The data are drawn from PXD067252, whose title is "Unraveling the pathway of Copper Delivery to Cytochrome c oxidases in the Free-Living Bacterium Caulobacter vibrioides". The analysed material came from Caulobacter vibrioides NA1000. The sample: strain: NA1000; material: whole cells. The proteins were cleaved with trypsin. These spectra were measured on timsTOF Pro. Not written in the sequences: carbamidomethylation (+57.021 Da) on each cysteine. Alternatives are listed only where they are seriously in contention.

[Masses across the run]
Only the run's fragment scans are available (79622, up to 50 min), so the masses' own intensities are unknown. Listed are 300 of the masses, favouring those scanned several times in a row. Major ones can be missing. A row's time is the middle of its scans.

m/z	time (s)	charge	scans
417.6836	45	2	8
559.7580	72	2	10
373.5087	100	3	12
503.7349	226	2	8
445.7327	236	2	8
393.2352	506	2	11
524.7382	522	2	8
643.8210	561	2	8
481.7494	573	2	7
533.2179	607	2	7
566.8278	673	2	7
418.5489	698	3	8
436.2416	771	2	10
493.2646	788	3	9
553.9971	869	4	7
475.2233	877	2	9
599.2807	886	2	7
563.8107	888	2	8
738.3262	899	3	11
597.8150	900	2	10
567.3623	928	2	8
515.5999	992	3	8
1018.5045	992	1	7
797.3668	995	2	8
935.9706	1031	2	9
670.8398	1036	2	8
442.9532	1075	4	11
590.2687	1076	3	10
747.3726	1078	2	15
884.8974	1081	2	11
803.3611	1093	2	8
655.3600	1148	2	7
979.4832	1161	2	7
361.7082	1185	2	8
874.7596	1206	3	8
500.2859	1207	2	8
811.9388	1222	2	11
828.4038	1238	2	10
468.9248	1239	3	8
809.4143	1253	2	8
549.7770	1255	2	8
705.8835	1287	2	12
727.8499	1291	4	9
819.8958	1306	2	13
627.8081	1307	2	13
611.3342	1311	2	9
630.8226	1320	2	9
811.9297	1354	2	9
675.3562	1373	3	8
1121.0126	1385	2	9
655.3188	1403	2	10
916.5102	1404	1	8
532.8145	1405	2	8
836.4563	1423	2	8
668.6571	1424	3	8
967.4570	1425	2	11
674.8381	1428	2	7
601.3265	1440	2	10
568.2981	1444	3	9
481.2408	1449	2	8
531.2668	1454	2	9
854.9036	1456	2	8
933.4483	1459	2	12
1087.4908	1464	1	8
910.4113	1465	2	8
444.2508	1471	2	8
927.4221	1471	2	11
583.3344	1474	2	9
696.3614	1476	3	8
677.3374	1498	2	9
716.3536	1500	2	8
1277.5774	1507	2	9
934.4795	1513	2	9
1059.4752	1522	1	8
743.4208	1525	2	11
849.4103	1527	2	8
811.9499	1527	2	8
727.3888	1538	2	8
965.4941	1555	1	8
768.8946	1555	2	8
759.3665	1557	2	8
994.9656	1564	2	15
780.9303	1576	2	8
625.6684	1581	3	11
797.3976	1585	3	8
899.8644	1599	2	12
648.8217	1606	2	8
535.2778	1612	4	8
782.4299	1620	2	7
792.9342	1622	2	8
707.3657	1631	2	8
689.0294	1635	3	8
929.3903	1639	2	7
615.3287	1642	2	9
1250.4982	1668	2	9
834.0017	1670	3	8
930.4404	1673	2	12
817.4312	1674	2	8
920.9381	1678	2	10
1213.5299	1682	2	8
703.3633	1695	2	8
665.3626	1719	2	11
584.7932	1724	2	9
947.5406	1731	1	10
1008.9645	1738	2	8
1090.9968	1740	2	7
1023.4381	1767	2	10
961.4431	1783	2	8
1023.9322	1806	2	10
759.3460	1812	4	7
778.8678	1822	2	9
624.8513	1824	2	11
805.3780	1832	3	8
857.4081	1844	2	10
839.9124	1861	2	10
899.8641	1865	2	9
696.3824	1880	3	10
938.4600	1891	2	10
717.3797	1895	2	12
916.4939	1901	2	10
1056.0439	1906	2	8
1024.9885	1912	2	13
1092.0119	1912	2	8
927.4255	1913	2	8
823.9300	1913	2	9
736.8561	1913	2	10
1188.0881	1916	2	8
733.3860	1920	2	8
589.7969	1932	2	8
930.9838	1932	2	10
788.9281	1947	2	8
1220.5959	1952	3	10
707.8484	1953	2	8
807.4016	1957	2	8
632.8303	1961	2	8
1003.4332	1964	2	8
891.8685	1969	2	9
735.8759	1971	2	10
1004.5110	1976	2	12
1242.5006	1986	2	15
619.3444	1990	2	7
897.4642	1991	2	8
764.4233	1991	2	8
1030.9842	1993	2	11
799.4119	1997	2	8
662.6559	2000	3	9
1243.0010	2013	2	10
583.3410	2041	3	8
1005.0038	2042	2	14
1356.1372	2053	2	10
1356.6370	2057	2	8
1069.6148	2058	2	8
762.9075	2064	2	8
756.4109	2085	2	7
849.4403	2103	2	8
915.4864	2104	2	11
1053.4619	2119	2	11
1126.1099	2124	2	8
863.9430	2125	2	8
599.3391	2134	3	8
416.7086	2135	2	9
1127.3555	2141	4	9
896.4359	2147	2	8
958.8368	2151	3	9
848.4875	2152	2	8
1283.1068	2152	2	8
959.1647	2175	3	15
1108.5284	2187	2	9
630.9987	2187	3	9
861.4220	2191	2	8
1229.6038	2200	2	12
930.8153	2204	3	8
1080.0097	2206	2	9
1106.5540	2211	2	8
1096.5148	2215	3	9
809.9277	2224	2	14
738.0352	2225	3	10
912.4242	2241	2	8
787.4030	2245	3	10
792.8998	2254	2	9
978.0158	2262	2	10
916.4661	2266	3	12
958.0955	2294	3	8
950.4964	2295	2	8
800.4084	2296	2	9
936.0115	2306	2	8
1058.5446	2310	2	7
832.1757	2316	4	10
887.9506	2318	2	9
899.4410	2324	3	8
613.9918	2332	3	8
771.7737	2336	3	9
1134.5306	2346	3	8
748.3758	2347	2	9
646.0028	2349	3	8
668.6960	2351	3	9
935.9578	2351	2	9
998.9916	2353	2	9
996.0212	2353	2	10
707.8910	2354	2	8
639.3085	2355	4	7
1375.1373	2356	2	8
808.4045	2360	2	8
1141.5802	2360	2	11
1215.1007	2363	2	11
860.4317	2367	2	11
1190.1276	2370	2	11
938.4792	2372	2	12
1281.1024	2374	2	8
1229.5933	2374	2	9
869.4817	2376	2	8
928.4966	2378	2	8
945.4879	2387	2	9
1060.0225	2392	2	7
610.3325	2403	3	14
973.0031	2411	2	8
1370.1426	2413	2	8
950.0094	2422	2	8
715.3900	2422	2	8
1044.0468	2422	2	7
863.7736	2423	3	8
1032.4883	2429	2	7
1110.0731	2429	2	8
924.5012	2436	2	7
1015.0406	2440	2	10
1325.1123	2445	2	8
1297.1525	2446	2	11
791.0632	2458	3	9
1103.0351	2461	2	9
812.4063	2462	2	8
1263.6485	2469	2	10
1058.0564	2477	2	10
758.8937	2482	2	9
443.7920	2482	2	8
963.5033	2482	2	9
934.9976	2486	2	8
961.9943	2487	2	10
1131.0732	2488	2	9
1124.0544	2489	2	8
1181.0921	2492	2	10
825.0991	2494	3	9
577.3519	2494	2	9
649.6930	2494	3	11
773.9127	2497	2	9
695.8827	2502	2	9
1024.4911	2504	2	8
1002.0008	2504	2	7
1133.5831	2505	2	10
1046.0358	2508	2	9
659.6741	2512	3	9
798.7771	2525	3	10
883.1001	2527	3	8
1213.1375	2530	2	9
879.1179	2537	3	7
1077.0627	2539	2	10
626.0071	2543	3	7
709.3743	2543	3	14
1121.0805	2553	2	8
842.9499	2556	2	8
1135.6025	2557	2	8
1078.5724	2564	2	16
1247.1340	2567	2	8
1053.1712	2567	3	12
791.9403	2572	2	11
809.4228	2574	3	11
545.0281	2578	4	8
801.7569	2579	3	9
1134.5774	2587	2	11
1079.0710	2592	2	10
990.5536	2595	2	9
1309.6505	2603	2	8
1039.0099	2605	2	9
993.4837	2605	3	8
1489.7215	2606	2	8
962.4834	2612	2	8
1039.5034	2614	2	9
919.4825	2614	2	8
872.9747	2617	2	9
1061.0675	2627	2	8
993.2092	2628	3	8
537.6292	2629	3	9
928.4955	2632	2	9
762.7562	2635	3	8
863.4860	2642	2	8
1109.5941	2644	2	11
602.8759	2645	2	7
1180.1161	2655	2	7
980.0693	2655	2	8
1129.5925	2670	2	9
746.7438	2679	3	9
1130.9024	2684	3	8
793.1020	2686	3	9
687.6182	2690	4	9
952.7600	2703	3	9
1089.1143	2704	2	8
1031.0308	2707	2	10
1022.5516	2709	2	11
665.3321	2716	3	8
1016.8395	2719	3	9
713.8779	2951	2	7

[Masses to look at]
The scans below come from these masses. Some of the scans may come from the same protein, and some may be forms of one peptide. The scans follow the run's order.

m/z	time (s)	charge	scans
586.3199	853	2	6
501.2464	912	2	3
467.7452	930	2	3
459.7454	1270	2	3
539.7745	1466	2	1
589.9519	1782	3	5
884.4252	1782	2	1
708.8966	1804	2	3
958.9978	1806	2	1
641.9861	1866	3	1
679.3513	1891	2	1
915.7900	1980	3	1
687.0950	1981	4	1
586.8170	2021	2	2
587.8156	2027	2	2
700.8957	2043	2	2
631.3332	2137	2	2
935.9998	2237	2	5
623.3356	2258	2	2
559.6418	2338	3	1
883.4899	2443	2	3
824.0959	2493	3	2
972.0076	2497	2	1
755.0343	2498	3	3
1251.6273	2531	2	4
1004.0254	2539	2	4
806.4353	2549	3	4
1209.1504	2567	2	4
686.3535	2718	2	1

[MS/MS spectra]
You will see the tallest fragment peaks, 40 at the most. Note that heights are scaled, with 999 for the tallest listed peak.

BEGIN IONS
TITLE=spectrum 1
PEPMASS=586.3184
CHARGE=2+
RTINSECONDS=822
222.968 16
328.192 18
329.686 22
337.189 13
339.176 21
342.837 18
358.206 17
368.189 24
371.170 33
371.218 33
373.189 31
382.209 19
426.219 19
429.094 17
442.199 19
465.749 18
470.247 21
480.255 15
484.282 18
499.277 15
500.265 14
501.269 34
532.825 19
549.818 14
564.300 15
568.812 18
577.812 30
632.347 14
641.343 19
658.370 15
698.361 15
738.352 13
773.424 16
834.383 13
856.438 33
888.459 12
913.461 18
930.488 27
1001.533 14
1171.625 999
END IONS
Ion assignments:
- y7 2+, 329.686
- y8 2+, 358.206
- y3-NH3, 371.218
- b5-H2O, 382.209
- y11 2+, 465.749
- y5-NH3, 499.277
- y12 2+, 501.269
- precursor-NH3 2+, 577.812
- y7-NH3, 641.343
- y7, 658.370
- y8-NH3, 698.361
- y10-NH3, 856.438
- y11-NH3, 913.461
- y11, 930.488
- y12, 1001.533
Leading candidate: GLAGTGGAAGAGRR
P(correct): 90%
From: Serine-pyruvate aminotransferase (CCNA_02687, A0A0H3CB84)

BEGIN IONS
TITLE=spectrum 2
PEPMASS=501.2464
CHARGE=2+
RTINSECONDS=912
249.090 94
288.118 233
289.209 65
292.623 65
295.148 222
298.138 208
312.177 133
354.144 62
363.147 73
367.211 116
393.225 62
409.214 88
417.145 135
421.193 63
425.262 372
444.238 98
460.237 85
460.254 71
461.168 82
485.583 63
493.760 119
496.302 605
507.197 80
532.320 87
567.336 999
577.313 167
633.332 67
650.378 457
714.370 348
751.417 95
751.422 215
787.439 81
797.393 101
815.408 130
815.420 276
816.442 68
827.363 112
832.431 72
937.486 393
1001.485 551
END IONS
Ion assignments:
- internal TM(+15.99), 249.090
- b3, 288.118
- y2-NH3, 295.148
- y2, 312.177
- internal AALH, 393.225
- b4-H2O, 417.145
- y3, 425.262
- y4, 496.302
- y5, 567.336
- y6, 714.370
- y7-CH4SO, 751.422
- y7, 815.420
- b8, 827.363
- precursor, 1001.485
Leading candidate: DATM(+15.99)AALHR
P(correct): 99%
From: Phosphonates import ATP-binding protein PhnC (phnC, Q9AB70)

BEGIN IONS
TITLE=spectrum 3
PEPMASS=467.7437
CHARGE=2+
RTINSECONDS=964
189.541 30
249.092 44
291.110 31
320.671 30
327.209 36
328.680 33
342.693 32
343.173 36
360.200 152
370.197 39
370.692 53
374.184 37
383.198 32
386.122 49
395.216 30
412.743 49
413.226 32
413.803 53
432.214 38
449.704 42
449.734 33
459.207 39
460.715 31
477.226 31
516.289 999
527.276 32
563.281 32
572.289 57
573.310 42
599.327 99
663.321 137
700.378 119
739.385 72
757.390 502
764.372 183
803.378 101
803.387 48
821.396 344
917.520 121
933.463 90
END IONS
Ion assignments:
- internal TM(+15.99), 249.092
- y3-NH3, 343.173
- y3, 360.200
- y5, 516.289
- y6-CH4SO, 599.327
- y6, 663.321
- y7-CH4SO, 700.378
- y8-CH4SO, 757.390
- y7, 764.372
- y8-H2O, 803.387
- y8, 821.396
Leading candidate: IGTM(+15.99)GVNAR
P(correct): 99%
From: Serine-pyruvate aminotransferase (CCNA_02687, A0A0H3CB84)

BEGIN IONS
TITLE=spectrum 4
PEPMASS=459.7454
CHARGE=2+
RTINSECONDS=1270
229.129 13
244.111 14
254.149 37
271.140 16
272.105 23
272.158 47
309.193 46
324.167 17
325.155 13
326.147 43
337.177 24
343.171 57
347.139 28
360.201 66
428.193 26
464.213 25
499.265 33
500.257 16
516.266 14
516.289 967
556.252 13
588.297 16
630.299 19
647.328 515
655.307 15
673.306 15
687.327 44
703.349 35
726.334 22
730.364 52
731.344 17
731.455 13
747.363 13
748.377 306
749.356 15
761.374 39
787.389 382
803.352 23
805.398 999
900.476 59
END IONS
Against scan 3, the neutral mass is about 16.00 Da lighter. Shared peaks include scan 3's y3 and y5. Shifted by that mass: that scan's y6 to 647.328, y7 to 748.377, y8 to 805.398.
Ion assignments:
- y2-NH3, 229.129
- b3-H2O, 254.149
- internal GVN, 271.140
- b3, 272.158
- y6 2+, 324.167
- y3-NH3, 343.171
- internal GTMG, 347.139
- y3, 360.201
- y5-NH3, 499.265
- y5, 516.289
- y6-NH3, 630.299
- y6, 647.328
- y7-H2O, 730.364
- y7-NH3, 731.344
- y7, 748.377
- y8-H2O, 787.389
- y8, 805.398
Leading candidate: IGTMGVNAR
P(correct): 99%
From: Serine-pyruvate aminotransferase (CCNA_02687, A0A0H3CB84)

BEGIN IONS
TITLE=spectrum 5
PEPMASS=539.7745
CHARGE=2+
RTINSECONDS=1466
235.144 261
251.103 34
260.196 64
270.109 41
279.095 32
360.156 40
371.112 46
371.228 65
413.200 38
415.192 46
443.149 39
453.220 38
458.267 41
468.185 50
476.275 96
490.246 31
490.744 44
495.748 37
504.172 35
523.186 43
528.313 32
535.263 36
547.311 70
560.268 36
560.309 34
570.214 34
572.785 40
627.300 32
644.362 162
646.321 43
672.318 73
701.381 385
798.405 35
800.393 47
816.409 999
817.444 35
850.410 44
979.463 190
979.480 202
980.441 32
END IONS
Ion assignments:
- a2, 235.144
- y2, 260.196
- internal DGP, 270.109
- b3-H2O, 360.156
- y3-H2O, 371.228
- y4-H2O, 458.267
- y4, 476.275
- y9 2+, 490.246
- y5, 547.311
- y6, 644.362
- y7, 701.381
- y8-H2O, 798.405
- y8, 816.409
- y9, 979.480
Leading candidate: VYDGPASELK
P(correct): 99%
From: Phosphonates import ATP-binding protein PhnC (phnC, Q9AB70)

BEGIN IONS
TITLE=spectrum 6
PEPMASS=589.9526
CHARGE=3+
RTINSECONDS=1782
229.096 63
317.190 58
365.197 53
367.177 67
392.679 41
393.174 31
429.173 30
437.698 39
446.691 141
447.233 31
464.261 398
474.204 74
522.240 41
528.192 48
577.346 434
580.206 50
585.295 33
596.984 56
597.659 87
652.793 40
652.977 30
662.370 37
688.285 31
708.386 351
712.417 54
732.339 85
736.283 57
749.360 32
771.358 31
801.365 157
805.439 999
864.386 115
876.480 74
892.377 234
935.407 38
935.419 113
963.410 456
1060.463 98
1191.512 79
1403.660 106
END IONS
Ion assignments:
- y3, 317.190
- b3, 365.197
- b7 2+, 446.691
- y4-NH3, 447.233
- y4, 464.261
- y5, 577.346
- b5-H2O, 585.295
- b11 2+, 652.793
- y6, 708.386
- b6, 732.339
- y7, 805.439
- y8, 876.480
- b7, 892.377
- a8, 935.419
- b8, 963.410
- b9, 1060.463
- b10, 1191.512
- y12, 1403.660
Leading candidate: LNHHTECAPMLFAAR
P(correct): 99%
From: Serine-pyruvate aminotransferase (CCNA_02687, A0A0H3CB84)

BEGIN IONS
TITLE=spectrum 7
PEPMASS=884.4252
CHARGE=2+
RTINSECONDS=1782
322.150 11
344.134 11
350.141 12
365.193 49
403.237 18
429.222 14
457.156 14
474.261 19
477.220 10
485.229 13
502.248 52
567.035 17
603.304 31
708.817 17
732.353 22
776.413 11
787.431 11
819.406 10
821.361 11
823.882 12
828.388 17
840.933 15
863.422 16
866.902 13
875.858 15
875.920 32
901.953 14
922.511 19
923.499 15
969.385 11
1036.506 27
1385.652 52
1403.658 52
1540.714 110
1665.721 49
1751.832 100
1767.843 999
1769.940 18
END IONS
The same neutral mass as scan 6, in a different charge state and at about the same time. Shared peaks include that scan's b3, b6 and y12.
Ion assignments:
- b3, 365.193
- internal LFAA, 403.237
- b4-NH3, 485.229
- b4, 502.248
- b5, 603.304
- b6, 732.353
- precursor-NH3 2+, 875.920
- y9, 1036.506
- y12-H2O, 1385.652
- y12, 1403.658
- y13, 1540.714
- precursor, 1767.843
Leading candidate: LNHHTECAPMLFAAR
P(correct): 90%
From: Serine-pyruvate aminotransferase (CCNA_02687, A0A0H3CB84)

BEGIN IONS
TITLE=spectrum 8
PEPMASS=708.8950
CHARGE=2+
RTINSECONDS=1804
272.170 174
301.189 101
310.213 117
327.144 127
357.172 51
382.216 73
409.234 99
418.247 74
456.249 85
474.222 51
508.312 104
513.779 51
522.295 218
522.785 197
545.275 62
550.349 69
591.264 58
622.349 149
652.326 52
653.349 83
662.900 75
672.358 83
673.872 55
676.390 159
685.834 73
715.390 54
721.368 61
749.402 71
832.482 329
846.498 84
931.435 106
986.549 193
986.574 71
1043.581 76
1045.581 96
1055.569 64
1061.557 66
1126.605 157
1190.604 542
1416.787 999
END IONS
Ion assignments:
- y2, 272.170
- b3-CH4SO, 310.213
- y3, 409.234
- y10-NH3 2+, 513.779
- y10 2+, 522.295
- y5, 622.349
- y7, 832.482
- y9, 986.549
- y10, 1043.581
- y11, 1190.604
- precursor, 1416.787
Leading candidate: LLM(+15.99)GPGPINVHPR
P(correct): 99%
From: Serine-pyruvate aminotransferase (CCNA_02687, A0A0H3CB84)

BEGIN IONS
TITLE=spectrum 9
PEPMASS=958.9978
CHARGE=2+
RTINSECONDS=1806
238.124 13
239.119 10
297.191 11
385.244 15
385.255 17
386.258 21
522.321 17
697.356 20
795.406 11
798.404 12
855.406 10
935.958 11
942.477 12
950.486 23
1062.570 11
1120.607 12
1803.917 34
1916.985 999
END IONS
Ion assignments:
- y3, 385.255
- y4, 522.321
- b8, 697.356
- y7, 795.406
- b9, 798.404
- b10, 855.406
- precursor-NH3 2+, 950.486
- y10, 1062.570
- y19, 1803.917
- precursor, 1916.985
Leading candidate: LPSAGAAETGGPLSGEHPLR
P(correct): 90%
From: histidine kinase (CCNA_00760, A0A0H3C5H6)

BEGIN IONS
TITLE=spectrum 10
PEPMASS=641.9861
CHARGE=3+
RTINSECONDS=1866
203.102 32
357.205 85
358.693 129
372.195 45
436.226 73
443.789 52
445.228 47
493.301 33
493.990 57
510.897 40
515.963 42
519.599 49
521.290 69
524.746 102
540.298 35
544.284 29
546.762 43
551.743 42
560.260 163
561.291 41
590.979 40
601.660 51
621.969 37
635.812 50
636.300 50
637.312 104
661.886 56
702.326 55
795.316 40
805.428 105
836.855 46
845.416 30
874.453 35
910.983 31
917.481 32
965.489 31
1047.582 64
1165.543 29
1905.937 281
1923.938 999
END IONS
Compared with scan 6, the neutral mass is about 156.10 Da heavier. Shared peaks include that scan's y7. Shifted by that mass, divided by the ion's charge: that scan's b3 to 521.290 (b4 here), b7 2+ to 524.746 (b8 2+ here).
Ion assignments:
- b4, 521.290
- b8 2+, 524.746
- b9-NH3 2+, 551.743
- b9 2+, 560.260
- precursor-NH3 3+, 636.300
- y12 2+, 702.326
- y7, 805.428
- y10, 1165.543
- precursor, 1923.938
Leading candidate: RLNHHTECAPMLFAAR
P(correct): 90%
From: Serine-pyruvate aminotransferase (CCNA_02687, A0A0H3CB84)

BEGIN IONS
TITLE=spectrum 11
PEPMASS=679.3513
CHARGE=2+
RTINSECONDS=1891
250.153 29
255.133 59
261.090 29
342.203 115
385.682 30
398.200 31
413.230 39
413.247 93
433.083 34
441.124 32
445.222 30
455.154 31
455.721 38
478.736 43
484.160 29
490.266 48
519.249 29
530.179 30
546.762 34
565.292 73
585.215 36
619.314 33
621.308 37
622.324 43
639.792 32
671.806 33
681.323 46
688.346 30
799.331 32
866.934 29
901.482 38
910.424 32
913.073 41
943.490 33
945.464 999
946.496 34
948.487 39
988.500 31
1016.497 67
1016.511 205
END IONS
Ion assignments:
- b3, 342.203
- b4, 413.247
- y4, 490.266
- y10 2+, 565.292
- y5, 619.314
- y8, 945.464
- y9, 1016.497
Leading candidate: LDIAPTQEDLSR
P(correct): 90%
From: histidine kinase (CCNA_00760, A0A0H3C5H6)

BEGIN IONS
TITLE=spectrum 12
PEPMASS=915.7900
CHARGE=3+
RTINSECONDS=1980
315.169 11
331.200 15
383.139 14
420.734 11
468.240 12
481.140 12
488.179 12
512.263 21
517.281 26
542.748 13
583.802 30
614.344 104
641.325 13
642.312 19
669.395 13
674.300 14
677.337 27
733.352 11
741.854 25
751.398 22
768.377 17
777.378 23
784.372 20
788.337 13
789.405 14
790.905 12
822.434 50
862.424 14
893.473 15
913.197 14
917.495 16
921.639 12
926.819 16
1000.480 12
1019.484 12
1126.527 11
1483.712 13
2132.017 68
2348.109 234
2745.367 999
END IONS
Ion assignments:
- y4, 517.281
- y5, 614.344
- b13 2+, 677.337
- b14-NH3 2+, 733.352
- b14 2+, 741.854
- y6, 751.398
- y15 2+, 789.405
- y7, 822.434
- b17 2+, 862.424
- y8, 893.473
- b21, 2132.017
- y22, 2348.109
- precursor, 2745.367
Leading candidate: VVAKPSEQVDDNAEVAAEAAHPWVGR
P(correct): 90%
From: rRNA methylase (CCNA_01385, A0A0H3C7Y8)

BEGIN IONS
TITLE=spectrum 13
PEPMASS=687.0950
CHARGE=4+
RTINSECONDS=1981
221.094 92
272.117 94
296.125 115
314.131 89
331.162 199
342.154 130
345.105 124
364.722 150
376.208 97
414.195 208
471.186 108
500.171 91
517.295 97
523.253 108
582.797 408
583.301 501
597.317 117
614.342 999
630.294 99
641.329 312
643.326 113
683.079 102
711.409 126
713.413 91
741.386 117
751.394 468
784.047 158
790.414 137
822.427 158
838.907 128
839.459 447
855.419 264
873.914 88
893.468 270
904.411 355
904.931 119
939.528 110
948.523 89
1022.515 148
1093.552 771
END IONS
Same neutral mass as scan 12, in a different charge state and at about the same time. Recurring here: scan 12's y5, y6, y7 and y8.
Ion assignments:
- internal DDN, 345.105
- y6 2+, 376.208
- internal NAEV, 414.195
- y4, 517.295
- y11 2+, 582.797
- y11 2+ 13C, 583.301
- y5-NH3, 597.317
- y5, 614.342
- b7, 711.409
- y6, 751.394
- y7, 822.427
- b8, 839.459
- y8, 893.468
- y17 2+, 904.411
- y9, 1022.515
- y10, 1093.552
Leading candidate: VVAKPSEQVDDNAEVAAEAAHPWVGR
P(correct): 90%
From: rRNA methylase (CCNA_01385, A0A0H3C7Y8)

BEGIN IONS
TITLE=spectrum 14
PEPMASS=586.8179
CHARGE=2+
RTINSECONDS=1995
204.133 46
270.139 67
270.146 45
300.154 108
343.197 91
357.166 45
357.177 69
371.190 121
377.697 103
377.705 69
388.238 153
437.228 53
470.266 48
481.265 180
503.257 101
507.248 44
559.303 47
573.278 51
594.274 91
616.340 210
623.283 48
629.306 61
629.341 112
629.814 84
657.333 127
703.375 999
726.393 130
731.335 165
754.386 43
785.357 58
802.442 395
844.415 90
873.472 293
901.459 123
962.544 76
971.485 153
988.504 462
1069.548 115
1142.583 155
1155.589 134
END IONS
Ion assignments:
- b3, 300.154
- a4, 343.197
- b4, 371.190
- y3, 388.238
- b5, 470.266
- y4, 503.257
- y5, 616.340
- y6, 703.375
- y7, 802.442
- y8, 873.472
- y9-NH3, 971.485
- y9, 988.504
Leading candidate: ALDAVSLDVNR
P(correct): 99%
From: Phosphonates import ATP-binding protein PhnC (phnC, Q9AB70)
Likely also present: DKRGEAPFSVDANLLHSSSEGK, charge 4, m/z 586.80; its peaks: y2 204.133, y6 594.274, b6 657.333, y7 731.335, b7 754.386, y8 844.415, y11 1142.583

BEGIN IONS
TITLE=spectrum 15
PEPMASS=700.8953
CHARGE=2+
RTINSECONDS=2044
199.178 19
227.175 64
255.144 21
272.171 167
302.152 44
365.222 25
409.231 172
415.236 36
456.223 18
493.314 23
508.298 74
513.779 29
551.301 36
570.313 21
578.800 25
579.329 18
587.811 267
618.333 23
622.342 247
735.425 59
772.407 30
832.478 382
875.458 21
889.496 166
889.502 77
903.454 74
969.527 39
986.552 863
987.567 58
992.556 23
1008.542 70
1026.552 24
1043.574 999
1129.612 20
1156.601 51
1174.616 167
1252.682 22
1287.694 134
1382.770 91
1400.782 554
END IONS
Relative to scan 8, this peptide measures about 16.00 Da lighter. Shared peaks include scan 8's y2, y3, y5, y7, y9 and y10. Shifted by that mass: that scan's y11 to 1174.616.
Ion assignments:
- a2, 199.178
- b2, 227.175
- y2-NH3, 255.144
- y2, 272.171
- internal LMG, 302.152
- y3, 409.231
- b4, 415.236
- y4, 508.298
- y10-NH3 2+, 513.779
- b6-H2O, 551.301
- y11 2+, 587.811
- y5, 622.342
- y6, 735.425
- y7, 832.478
- y8, 889.502
- y9-NH3, 969.527
- y9, 986.552
- b10, 992.556
- y10-NH3, 1026.552
- y10, 1043.574
- b11, 1129.612
- y11, 1174.616
- y12, 1287.694
- precursor, 1400.782
Leading candidate: LLMGPGPINVHPR
P(correct): 99%
From: Serine-pyruvate aminotransferase (CCNA_02687, A0A0H3CB84)

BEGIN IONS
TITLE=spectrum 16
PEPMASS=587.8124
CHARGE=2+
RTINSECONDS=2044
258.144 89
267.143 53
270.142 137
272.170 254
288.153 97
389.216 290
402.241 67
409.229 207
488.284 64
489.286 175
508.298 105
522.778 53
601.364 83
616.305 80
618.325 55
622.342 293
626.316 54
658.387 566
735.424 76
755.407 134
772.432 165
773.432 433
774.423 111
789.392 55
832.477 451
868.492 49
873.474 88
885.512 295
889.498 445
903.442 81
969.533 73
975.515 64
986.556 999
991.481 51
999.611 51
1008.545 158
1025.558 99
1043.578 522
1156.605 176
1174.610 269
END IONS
Against scan 15, the neutral mass is about 226.17 Da lighter. The peaks in common include that scan's y3, y4, y5, y6, y7, y8, y9 and y10. Moved by the same mass: that scan's b11 to 903.442 (b9 here).
Ion assignments:
- y2, 272.170
- y3, 409.229
- y4, 508.298
- y5, 622.342
- y6, 735.424
- y7, 832.477
- y8, 889.498
- b9, 903.442
- y9-NH3, 969.533
- y9, 986.556
- y10, 1043.578
- precursor, 1174.610
Leading candidate: MGPGPINVHPR
P(correct): 99%
From: Serine-pyruvate aminotransferase (CCNA_02687, A0A0H3CB84)
Likely also present: SSLINGLVNQK, charge 2, m/z 586.84; its peaks: b3 288.153, y3 389.216, y4 488.284, y5 601.364, y6 658.387, y7 772.432, y8 885.512

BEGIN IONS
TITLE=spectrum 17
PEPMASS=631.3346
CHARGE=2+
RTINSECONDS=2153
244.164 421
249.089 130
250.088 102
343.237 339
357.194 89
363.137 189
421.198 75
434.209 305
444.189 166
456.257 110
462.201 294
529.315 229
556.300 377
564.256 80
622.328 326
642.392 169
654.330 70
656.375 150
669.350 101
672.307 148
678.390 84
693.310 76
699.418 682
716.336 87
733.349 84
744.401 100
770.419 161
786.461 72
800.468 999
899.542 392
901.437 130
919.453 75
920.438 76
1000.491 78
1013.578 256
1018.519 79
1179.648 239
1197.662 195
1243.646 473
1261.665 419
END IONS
Ion assignments:
- y2, 244.164
- b2, 249.089
- y3, 343.237
- internal GIW, 357.194
- b3, 363.137
- a4, 434.209
- b4-H2O, 444.189
- b4, 462.201
- y4, 529.315
- precursor-H2O 2+, 622.328
- y5, 642.392
- y6, 699.418
- b7-NH3, 716.336
- b7, 733.349
- y7, 800.468
- y8, 899.542
- b8-H2O, 901.437
- b9-H2O, 1000.491
- y9, 1013.578
- b9, 1018.519
- precursor, 1261.665
Leading candidate: M(+15.99)TNVTGIWVPK
P(correct): 99%
From: Serine-pyruvate aminotransferase (CCNA_02687, A0A0H3CB84)

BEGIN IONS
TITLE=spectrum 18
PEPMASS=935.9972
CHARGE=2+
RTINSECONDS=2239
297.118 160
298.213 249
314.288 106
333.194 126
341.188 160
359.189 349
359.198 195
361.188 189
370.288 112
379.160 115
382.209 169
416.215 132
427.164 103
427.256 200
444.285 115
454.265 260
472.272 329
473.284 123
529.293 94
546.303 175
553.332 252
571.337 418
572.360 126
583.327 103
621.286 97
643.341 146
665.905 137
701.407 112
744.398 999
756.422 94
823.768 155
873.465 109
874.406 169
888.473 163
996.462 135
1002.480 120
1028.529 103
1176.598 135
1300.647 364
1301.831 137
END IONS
Ion assignments:
- internal LIA, 298.213
- b5-H2O, 454.265
- b5, 472.272
- y5, 546.303
- b6-H2O, 553.332
- b6, 571.337
- y7, 744.398
- b9, 756.422
- y9, 1002.480
- y13, 1300.647
Leading candidate: SSLIAVGAGLEEPTSGQVR
P(correct): 90%
From: ABC transporter ATP-binding protein (CCNA_01835, A0A0H3CAF2)

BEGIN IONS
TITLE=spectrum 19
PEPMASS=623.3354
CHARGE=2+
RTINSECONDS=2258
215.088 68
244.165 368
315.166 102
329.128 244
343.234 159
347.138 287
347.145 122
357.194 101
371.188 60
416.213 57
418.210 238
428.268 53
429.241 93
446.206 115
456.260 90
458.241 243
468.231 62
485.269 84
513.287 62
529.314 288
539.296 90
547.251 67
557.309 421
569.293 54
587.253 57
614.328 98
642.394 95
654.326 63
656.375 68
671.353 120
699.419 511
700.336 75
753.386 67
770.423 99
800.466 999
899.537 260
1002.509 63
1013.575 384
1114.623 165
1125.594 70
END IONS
Against scan 17, this peptide measures about 16.00 Da lighter. The peaks in common include that scan's y2, y3, y4, y5, y6, y7, y8 and y9. Shifted by that mass: that scan's b3 to 347.138, b4 to 446.206, b9 to 1002.509.
Ion assignments:
- b2-H2O, 215.088
- y2, 244.165
- internal TNV, 315.166
- b3-H2O, 329.128
- y3, 343.234
- b3, 347.138
- internal GIW, 357.194
- internal TNVT, 416.213
- a4, 418.210
- b4, 446.206
- internal GIWV, 456.260
- internal TGIW, 458.241
- y4, 529.314
- b5, 547.251
- b6-NH3, 587.253
- precursor-H2O 2+, 614.328
- y5, 642.394
- y6, 699.419
- b7-NH3, 700.336
- y7, 800.466
- y8, 899.537
- b9, 1002.509
- y9, 1013.575
- y10, 1114.623
Leading candidate: MTNVTGIWVPK
P(correct): 99%
From: Serine-pyruvate aminotransferase (CCNA_02687, A0A0H3CB84)

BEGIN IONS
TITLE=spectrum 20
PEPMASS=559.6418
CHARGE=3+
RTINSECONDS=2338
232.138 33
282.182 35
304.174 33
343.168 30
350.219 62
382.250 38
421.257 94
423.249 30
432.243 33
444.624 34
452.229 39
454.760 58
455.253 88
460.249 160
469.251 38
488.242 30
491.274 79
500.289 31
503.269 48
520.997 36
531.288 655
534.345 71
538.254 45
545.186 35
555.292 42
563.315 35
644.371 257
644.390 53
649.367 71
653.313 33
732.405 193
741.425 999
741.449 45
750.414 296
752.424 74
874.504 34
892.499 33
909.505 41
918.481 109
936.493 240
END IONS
Ion assignments:
- y2, 232.138
- internal PIA, 282.182
- y3-H2O, 343.168
- b3, 350.219
- b4, 421.257
- y8-H2O 2+, 455.253
- y4, 460.249
- y5, 531.288
- b5, 534.345
- y6, 644.371
- b6, 649.367
- b7-H2O, 732.405
- y7, 741.425
- b7, 750.414
- b8-H2O, 918.481
- b8, 936.493
Leading candidate: LVHALDTWPIAVEGR
P(correct): 99%
From: rRNA methylase (CCNA_01385, A0A0H3C7Y8)

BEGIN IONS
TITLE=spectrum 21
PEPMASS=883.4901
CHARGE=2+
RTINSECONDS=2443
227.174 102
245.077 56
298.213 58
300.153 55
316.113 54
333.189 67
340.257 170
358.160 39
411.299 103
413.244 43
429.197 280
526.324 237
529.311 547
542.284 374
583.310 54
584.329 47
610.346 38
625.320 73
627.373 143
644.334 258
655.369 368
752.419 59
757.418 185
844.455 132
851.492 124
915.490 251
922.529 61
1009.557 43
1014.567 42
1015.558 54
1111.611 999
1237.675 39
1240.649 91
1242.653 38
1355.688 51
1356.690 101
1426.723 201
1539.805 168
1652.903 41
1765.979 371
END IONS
Ion assignments:
- b2, 227.174
- internal DE, 245.077
- internal ILA, 298.213
- internal ADE, 316.113
- y3, 333.189
- b3, 340.257
- b4, 411.299
- internal ILAD, 413.244
- internal LADE, 429.197
- b5, 526.324
- y5, 529.311
- internal PVASLD, 583.310
- a6, 627.373
- y6, 644.334
- b6, 655.369
- b7, 752.419
- y7, 757.418
- y8, 844.455
- b8, 851.492
- y9, 915.490
- b9, 922.529
- b10, 1009.557
- y10, 1014.567
- y11, 1111.611
- b12, 1237.675
- y12, 1240.649
- y13, 1355.688
- y14, 1426.723
- y15, 1539.805
- y16, 1652.903
- precursor, 1765.979
Leading candidate: IILADEPVASLDPVSAR
P(correct): 99%
From: Phosphonates import ATP-binding protein PhnC (phnC, Q9AB70)

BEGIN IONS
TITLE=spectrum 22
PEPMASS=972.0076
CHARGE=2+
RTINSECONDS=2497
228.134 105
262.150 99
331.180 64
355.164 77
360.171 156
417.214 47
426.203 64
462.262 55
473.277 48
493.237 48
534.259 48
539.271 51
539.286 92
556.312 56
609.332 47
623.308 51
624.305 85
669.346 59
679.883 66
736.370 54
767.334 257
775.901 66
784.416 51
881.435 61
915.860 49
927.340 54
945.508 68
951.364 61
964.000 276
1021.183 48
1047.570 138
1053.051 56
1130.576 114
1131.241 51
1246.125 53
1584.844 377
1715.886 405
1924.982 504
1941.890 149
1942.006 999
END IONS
Ion assignments:
- b2, 228.134
- y2, 262.150
- a3, 331.180
- internal PEQ, 355.164
- y4, 462.262
- y12 2+, 679.883
- b7-NH3, 767.334
- y14-NH3 2+, 784.416
- y8, 945.508
- y14, 1584.844
- y15, 1715.886
Leading candidate: QVMPEQAITPISWTVSR
P(correct): 90%
From: 2'-5' RNA ligase family protein (CCNA_01713, A0A0H3C8S8)

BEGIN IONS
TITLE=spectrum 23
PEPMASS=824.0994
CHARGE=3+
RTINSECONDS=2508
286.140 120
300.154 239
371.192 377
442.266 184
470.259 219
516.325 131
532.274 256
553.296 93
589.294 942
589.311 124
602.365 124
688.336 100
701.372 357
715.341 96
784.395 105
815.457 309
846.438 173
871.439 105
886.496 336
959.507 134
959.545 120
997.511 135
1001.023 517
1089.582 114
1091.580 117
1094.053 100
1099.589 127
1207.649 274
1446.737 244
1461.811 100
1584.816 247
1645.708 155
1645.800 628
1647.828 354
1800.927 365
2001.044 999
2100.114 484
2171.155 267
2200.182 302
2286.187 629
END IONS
Relative to scan 14, the neutral mass is about 1297.66 Da heavier. The peaks in common include scan 14's b3, b4 and b5. Moved by the same mass: that scan's y4 to 1800.927 (y18 here), y6 to 2001.044 (y20 here), y7 to 2100.114 (y21 here), y8 to 2171.155 (y22 here), y9 to 2286.187 (y23 here).
Ion assignments:
- y7-H2O 2+, 286.140
- b3, 300.154
- b4, 371.192
- a5, 442.266
- b5, 470.259
- y6, 532.274
- y7, 589.294
- b15-NH3 2+, 784.395
- y9, 815.457
- y10, 886.496
- y20 2+, 1001.023
- b15, 1584.816
- y18, 1800.927
- y20, 2001.044
- y21, 2100.114
- y22, 2171.155
- y23, 2286.187
Leading candidate: ALDAVSLDVNRGEMIALIGPSGSGK
P(correct): 90%
From: Phosphonates import ATP-binding protein PhnC (phnC, Q9AB70)

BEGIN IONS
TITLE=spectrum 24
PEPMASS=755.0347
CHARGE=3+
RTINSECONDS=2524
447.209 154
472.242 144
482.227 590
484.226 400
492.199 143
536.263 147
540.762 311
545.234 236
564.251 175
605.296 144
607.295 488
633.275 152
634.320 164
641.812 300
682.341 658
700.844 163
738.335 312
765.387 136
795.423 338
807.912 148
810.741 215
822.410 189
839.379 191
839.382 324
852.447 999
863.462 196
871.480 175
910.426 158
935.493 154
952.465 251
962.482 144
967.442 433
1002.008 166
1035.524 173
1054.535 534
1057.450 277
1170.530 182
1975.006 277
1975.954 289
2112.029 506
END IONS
Ion assignments:
- b5-H2O, 447.209
- y4, 482.227
- b11 2+, 484.226
- b6, 536.263
- b12 2+, 540.762
- b13 2+, 605.296
- b7, 607.295
- y6, 682.341
- b8, 738.335
- y7, 795.423
- b9, 839.382
- y8, 852.447
- b10, 910.426
- b11, 967.442
- y10, 1054.535
Leading candidate: HAQAGAAMTAGLEAMGLSIYGDK
P(correct): 99%
From: Serine-pyruvate aminotransferase (CCNA_02687, A0A0H3CB84)

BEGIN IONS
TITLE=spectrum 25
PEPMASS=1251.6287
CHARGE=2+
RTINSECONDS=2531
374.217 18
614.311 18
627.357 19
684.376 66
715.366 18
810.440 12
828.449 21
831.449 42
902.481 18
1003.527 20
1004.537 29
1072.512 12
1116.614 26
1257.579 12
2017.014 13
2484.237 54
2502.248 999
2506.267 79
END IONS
Ion assignments:
- y3, 374.217
- b6, 614.311
- y6, 627.357
- y7, 684.376
- b7, 715.366
- b8-H2O, 810.440
- b8, 828.449
- y8, 831.449
- y9, 902.481
- y10, 1003.527
- b10, 1072.512
- y11, 1116.614
- y20, 2017.014
- precursor, 2502.248
Leading candidate: SIDGLQTIDEGEGAITAFGGPVQAR
P(correct): 99%
From: Phosphonates import ATP-binding protein PhnC (phnC, Q9AB70)

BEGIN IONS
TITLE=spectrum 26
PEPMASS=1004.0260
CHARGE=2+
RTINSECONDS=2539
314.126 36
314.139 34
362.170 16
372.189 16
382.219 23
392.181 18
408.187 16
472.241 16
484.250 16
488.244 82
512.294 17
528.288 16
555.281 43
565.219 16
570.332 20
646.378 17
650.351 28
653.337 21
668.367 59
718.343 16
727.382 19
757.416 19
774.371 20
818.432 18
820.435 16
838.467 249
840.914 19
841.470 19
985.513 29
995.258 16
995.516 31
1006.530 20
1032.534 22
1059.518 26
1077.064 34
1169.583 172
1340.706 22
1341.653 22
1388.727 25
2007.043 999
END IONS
Ion assignments:
- b3, 314.139
- y4, 488.244
- b5, 555.281
- b6-H2O, 650.351
- b6, 668.367
- b8, 838.467
- precursor-NH3 2+, 995.516
- y11, 1169.583
- precursor, 2007.043
Leading candidate: PDTLQLGLPGLESPTPTDR
P(correct): 90%
From: 2'-5' RNA ligase family protein (CCNA_01713, A0A0H3C8S8)

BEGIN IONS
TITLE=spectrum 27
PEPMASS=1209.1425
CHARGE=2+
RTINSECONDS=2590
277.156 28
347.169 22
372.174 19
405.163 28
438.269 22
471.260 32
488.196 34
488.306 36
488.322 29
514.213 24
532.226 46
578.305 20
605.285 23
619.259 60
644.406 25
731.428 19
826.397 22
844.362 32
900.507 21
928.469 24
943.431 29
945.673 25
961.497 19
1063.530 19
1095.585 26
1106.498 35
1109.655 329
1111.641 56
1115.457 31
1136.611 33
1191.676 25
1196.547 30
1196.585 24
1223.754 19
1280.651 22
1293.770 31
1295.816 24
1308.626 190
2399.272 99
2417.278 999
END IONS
Ion assignments:
- y4, 488.306
- b5-H2O, 514.213
- b5, 532.226
- b6, 619.259
- y6, 644.406
- y7, 731.428
- b9-H2O, 943.431
- b10-H2O, 1106.498
- y11, 1109.655
- y13, 1293.770
- b12, 1308.626
- precursor, 2417.278
Leading candidate: VESSESLQTYAIPAPISGVIVEK
P(correct): 90%
From: Cobalt-zinc-cadmium resistance protein czcB (CCNA_02472, A0A0H3CAR0)

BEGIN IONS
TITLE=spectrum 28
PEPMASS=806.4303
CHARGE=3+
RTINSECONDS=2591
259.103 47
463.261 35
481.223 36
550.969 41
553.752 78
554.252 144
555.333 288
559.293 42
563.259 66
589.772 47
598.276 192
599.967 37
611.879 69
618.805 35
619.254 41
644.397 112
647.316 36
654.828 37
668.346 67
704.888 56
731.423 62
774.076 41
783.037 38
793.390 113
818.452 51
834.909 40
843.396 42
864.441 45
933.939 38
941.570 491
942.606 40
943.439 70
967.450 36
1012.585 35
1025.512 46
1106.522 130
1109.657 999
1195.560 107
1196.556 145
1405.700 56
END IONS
Same neutral mass as scan 27, in a different charge state and at about the same time. The peaks in common include scan 27's b6, y6, y7 and y11.
Ion assignments:
- y11 2+, 555.333
- y12 2+, 611.879
- b6, 619.254
- y6, 644.397
- y7, 731.423
- y9, 941.570
- b9-H2O, 943.439
- y10, 1012.585
- b10-H2O, 1106.522
- y11, 1109.657
- b11, 1195.560
- b11 13C, 1196.556
- b13, 1405.700
Leading candidate: VESSESLQTYAIPAPISGVIVEK
P(correct): 90%
From: Cobalt-zinc-cadmium resistance protein czcB (CCNA_02472, A0A0H3CAR0)

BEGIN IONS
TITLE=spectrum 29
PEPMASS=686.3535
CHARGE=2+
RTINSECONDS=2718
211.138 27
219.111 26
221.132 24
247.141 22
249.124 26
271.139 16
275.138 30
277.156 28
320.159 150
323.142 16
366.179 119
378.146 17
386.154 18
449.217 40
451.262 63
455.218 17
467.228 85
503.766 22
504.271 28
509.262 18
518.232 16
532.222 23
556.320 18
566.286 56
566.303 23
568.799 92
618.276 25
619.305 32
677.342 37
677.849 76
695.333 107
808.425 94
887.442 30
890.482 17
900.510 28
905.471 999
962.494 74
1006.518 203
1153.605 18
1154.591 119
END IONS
Ion assignments:
- b2, 219.111
- internal FT, 249.124
- internal YL, 277.156
- internal AFT, 320.159
- b3, 366.179
- b4-H2O, 449.217
- y3, 451.262
- b4, 467.228
- y8 2+, 503.766
- y4, 566.286
- internal PLEDY, 618.276
- precursor-H2O 2+, 677.342
- precursor-NH3 2+, 677.849
- y5, 695.333
- y6, 808.425
- y7, 905.471
- y8, 1006.518
- y9, 1153.605
Leading candidate: FAFTPLEDYLR
P(correct): 99%
From: Cobalt-zinc-cadmium resistance protein czcB (CCNA_02472, A0A0H3CAR0)

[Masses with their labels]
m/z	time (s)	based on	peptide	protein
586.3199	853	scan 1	GLAGTGGAAGAGRR	Serine-pyruvate aminotransferase (A0A0H3CB84)
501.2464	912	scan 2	DATM(+15.99)AALHR	phnC
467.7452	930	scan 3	IGTM(+15.99)GVNAR	Serine-pyruvate aminotransferase (A0A0H3CB84)
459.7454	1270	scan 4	IGTMGVNAR	Serine-pyruvate aminotransferase (A0A0H3CB84)
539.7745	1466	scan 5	VYDGPASELK	phnC
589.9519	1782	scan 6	LNHHTECAPMLFAAR	Serine-pyruvate aminotransferase (A0A0H3CB84)
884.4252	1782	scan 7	LNHHTECAPMLFAAR	Serine-pyruvate aminotransferase (A0A0H3CB84)
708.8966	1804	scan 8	LLM(+15.99)GPGPINVHPR	Serine-pyruvate aminotransferase (A0A0H3CB84)
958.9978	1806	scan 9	LPSAGAAETGGPLSGEHPLR	histidine kinase (A0A0H3C5H6)
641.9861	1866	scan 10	RLNHHTECAPMLFAAR	Serine-pyruvate aminotransferase (A0A0H3CB84)
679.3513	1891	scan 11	LDIAPTQEDLSR	histidine kinase (A0A0H3C5H6)
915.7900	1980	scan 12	VVAKPSEQVDDNAEVAAEAAHPWVGR	rRNA methylase (A0A0H3C7Y8)
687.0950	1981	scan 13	VVAKPSEQVDDNAEVAAEAAHPWVGR	rRNA methylase (A0A0H3C7Y8)
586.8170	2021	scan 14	ALDAVSLDVNR	phnC
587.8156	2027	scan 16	MGPGPINVHPR	Serine-pyruvate aminotransferase (A0A0H3CB84)
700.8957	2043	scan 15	LLMGPGPINVHPR	Serine-pyruvate aminotransferase (A0A0H3CB84)
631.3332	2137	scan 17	M(+15.99)TNVTGIWVPK	Serine-pyruvate aminotransferase (A0A0H3CB84)
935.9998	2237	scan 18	SSLIAVGAGLEEPTSGQVR	ABC transporter ATP-binding protein (A0A0H3CAF2)
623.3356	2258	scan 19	MTNVTGIWVPK	Serine-pyruvate aminotransferase (A0A0H3CB84)
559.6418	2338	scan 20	LVHALDTWPIAVEGR	rRNA methylase (A0A0H3C7Y8)
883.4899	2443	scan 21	IILADEPVASLDPVSAR	phnC
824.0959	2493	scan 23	ALDAVSLDVNRGEMIALIGPSGSGK	phnC
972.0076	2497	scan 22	QVMPEQAITPISWTVSR	2'-5' RNA ligase family protein (A0A0H3C8S8)
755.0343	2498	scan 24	HAQAGAAMTAGLEAMGLSIYGDK	Serine-pyruvate aminotransferase (A0A0H3CB84)
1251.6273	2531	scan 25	SIDGLQTIDEGEGAITAFGGPVQAR	phnC
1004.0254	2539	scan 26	PDTLQLGLPGLESPTPTDR	2'-5' RNA ligase family protein (A0A0H3C8S8)
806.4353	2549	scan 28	VESSESLQTYAIPAPISGVIVEK	Cobalt-zinc-cadmium resistance protein czcB (A0A0H3CAR0)
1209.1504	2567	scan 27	VESSESLQTYAIPAPISGVIVEK	Cobalt-zinc-cadmium resistance protein czcB (A0A0H3CAR0)
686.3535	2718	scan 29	FAFTPLEDYLR	Cobalt-zinc-cadmium resistance protein czcB (A0A0H3CAR0)

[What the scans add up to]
- Scans 1, 3, 4, 6, 7, 8, 10, 15, 16, 17, 19 and 24: 8 peptides of Serine-pyruvate aminotransferase (CCNA_02687, A0A0H3CB84). These scans cover residues 33-45, 248-261, 280-295, 313-335, 339-349 and 382-390 of its 426 residues.
- Scans 2, 5, 14, 21, 23 and 25: 6 peptides of Phosphonates import ATP-binding protein PhnC (phnC, Q9AB70). These scans cover residues 21-45, 51-75, 132-140, 174-190 and 233-242 of its 264 residues.
- Scans 9 and 11: 2 peptides of histidine kinase (CCNA_00760, A0A0H3C5H6). These scans cover residues 267-278 and 429-448 of its 566 residues.
- Scans 12, 13 and 20: 2 peptides of rRNA methylase (CCNA_01385, A0A0H3C7Y8). These scans cover residues 37-62 and 67-81 of its 243 residues.
- Scans 22 and 26: 2 peptides of 2'-5' RNA ligase family protein (CCNA_01713, A0A0H3C8S8). These scans cover residues 2-20 and 154-170 of its 192 residues.
- Scans 27, 28 and 29: 2 peptides of Cobalt-zinc-cadmium resistance protein czcB (CCNA_02472, A0A0H3CAR0). These scans cover residues 107-117 and 222-244 of its 420 residues.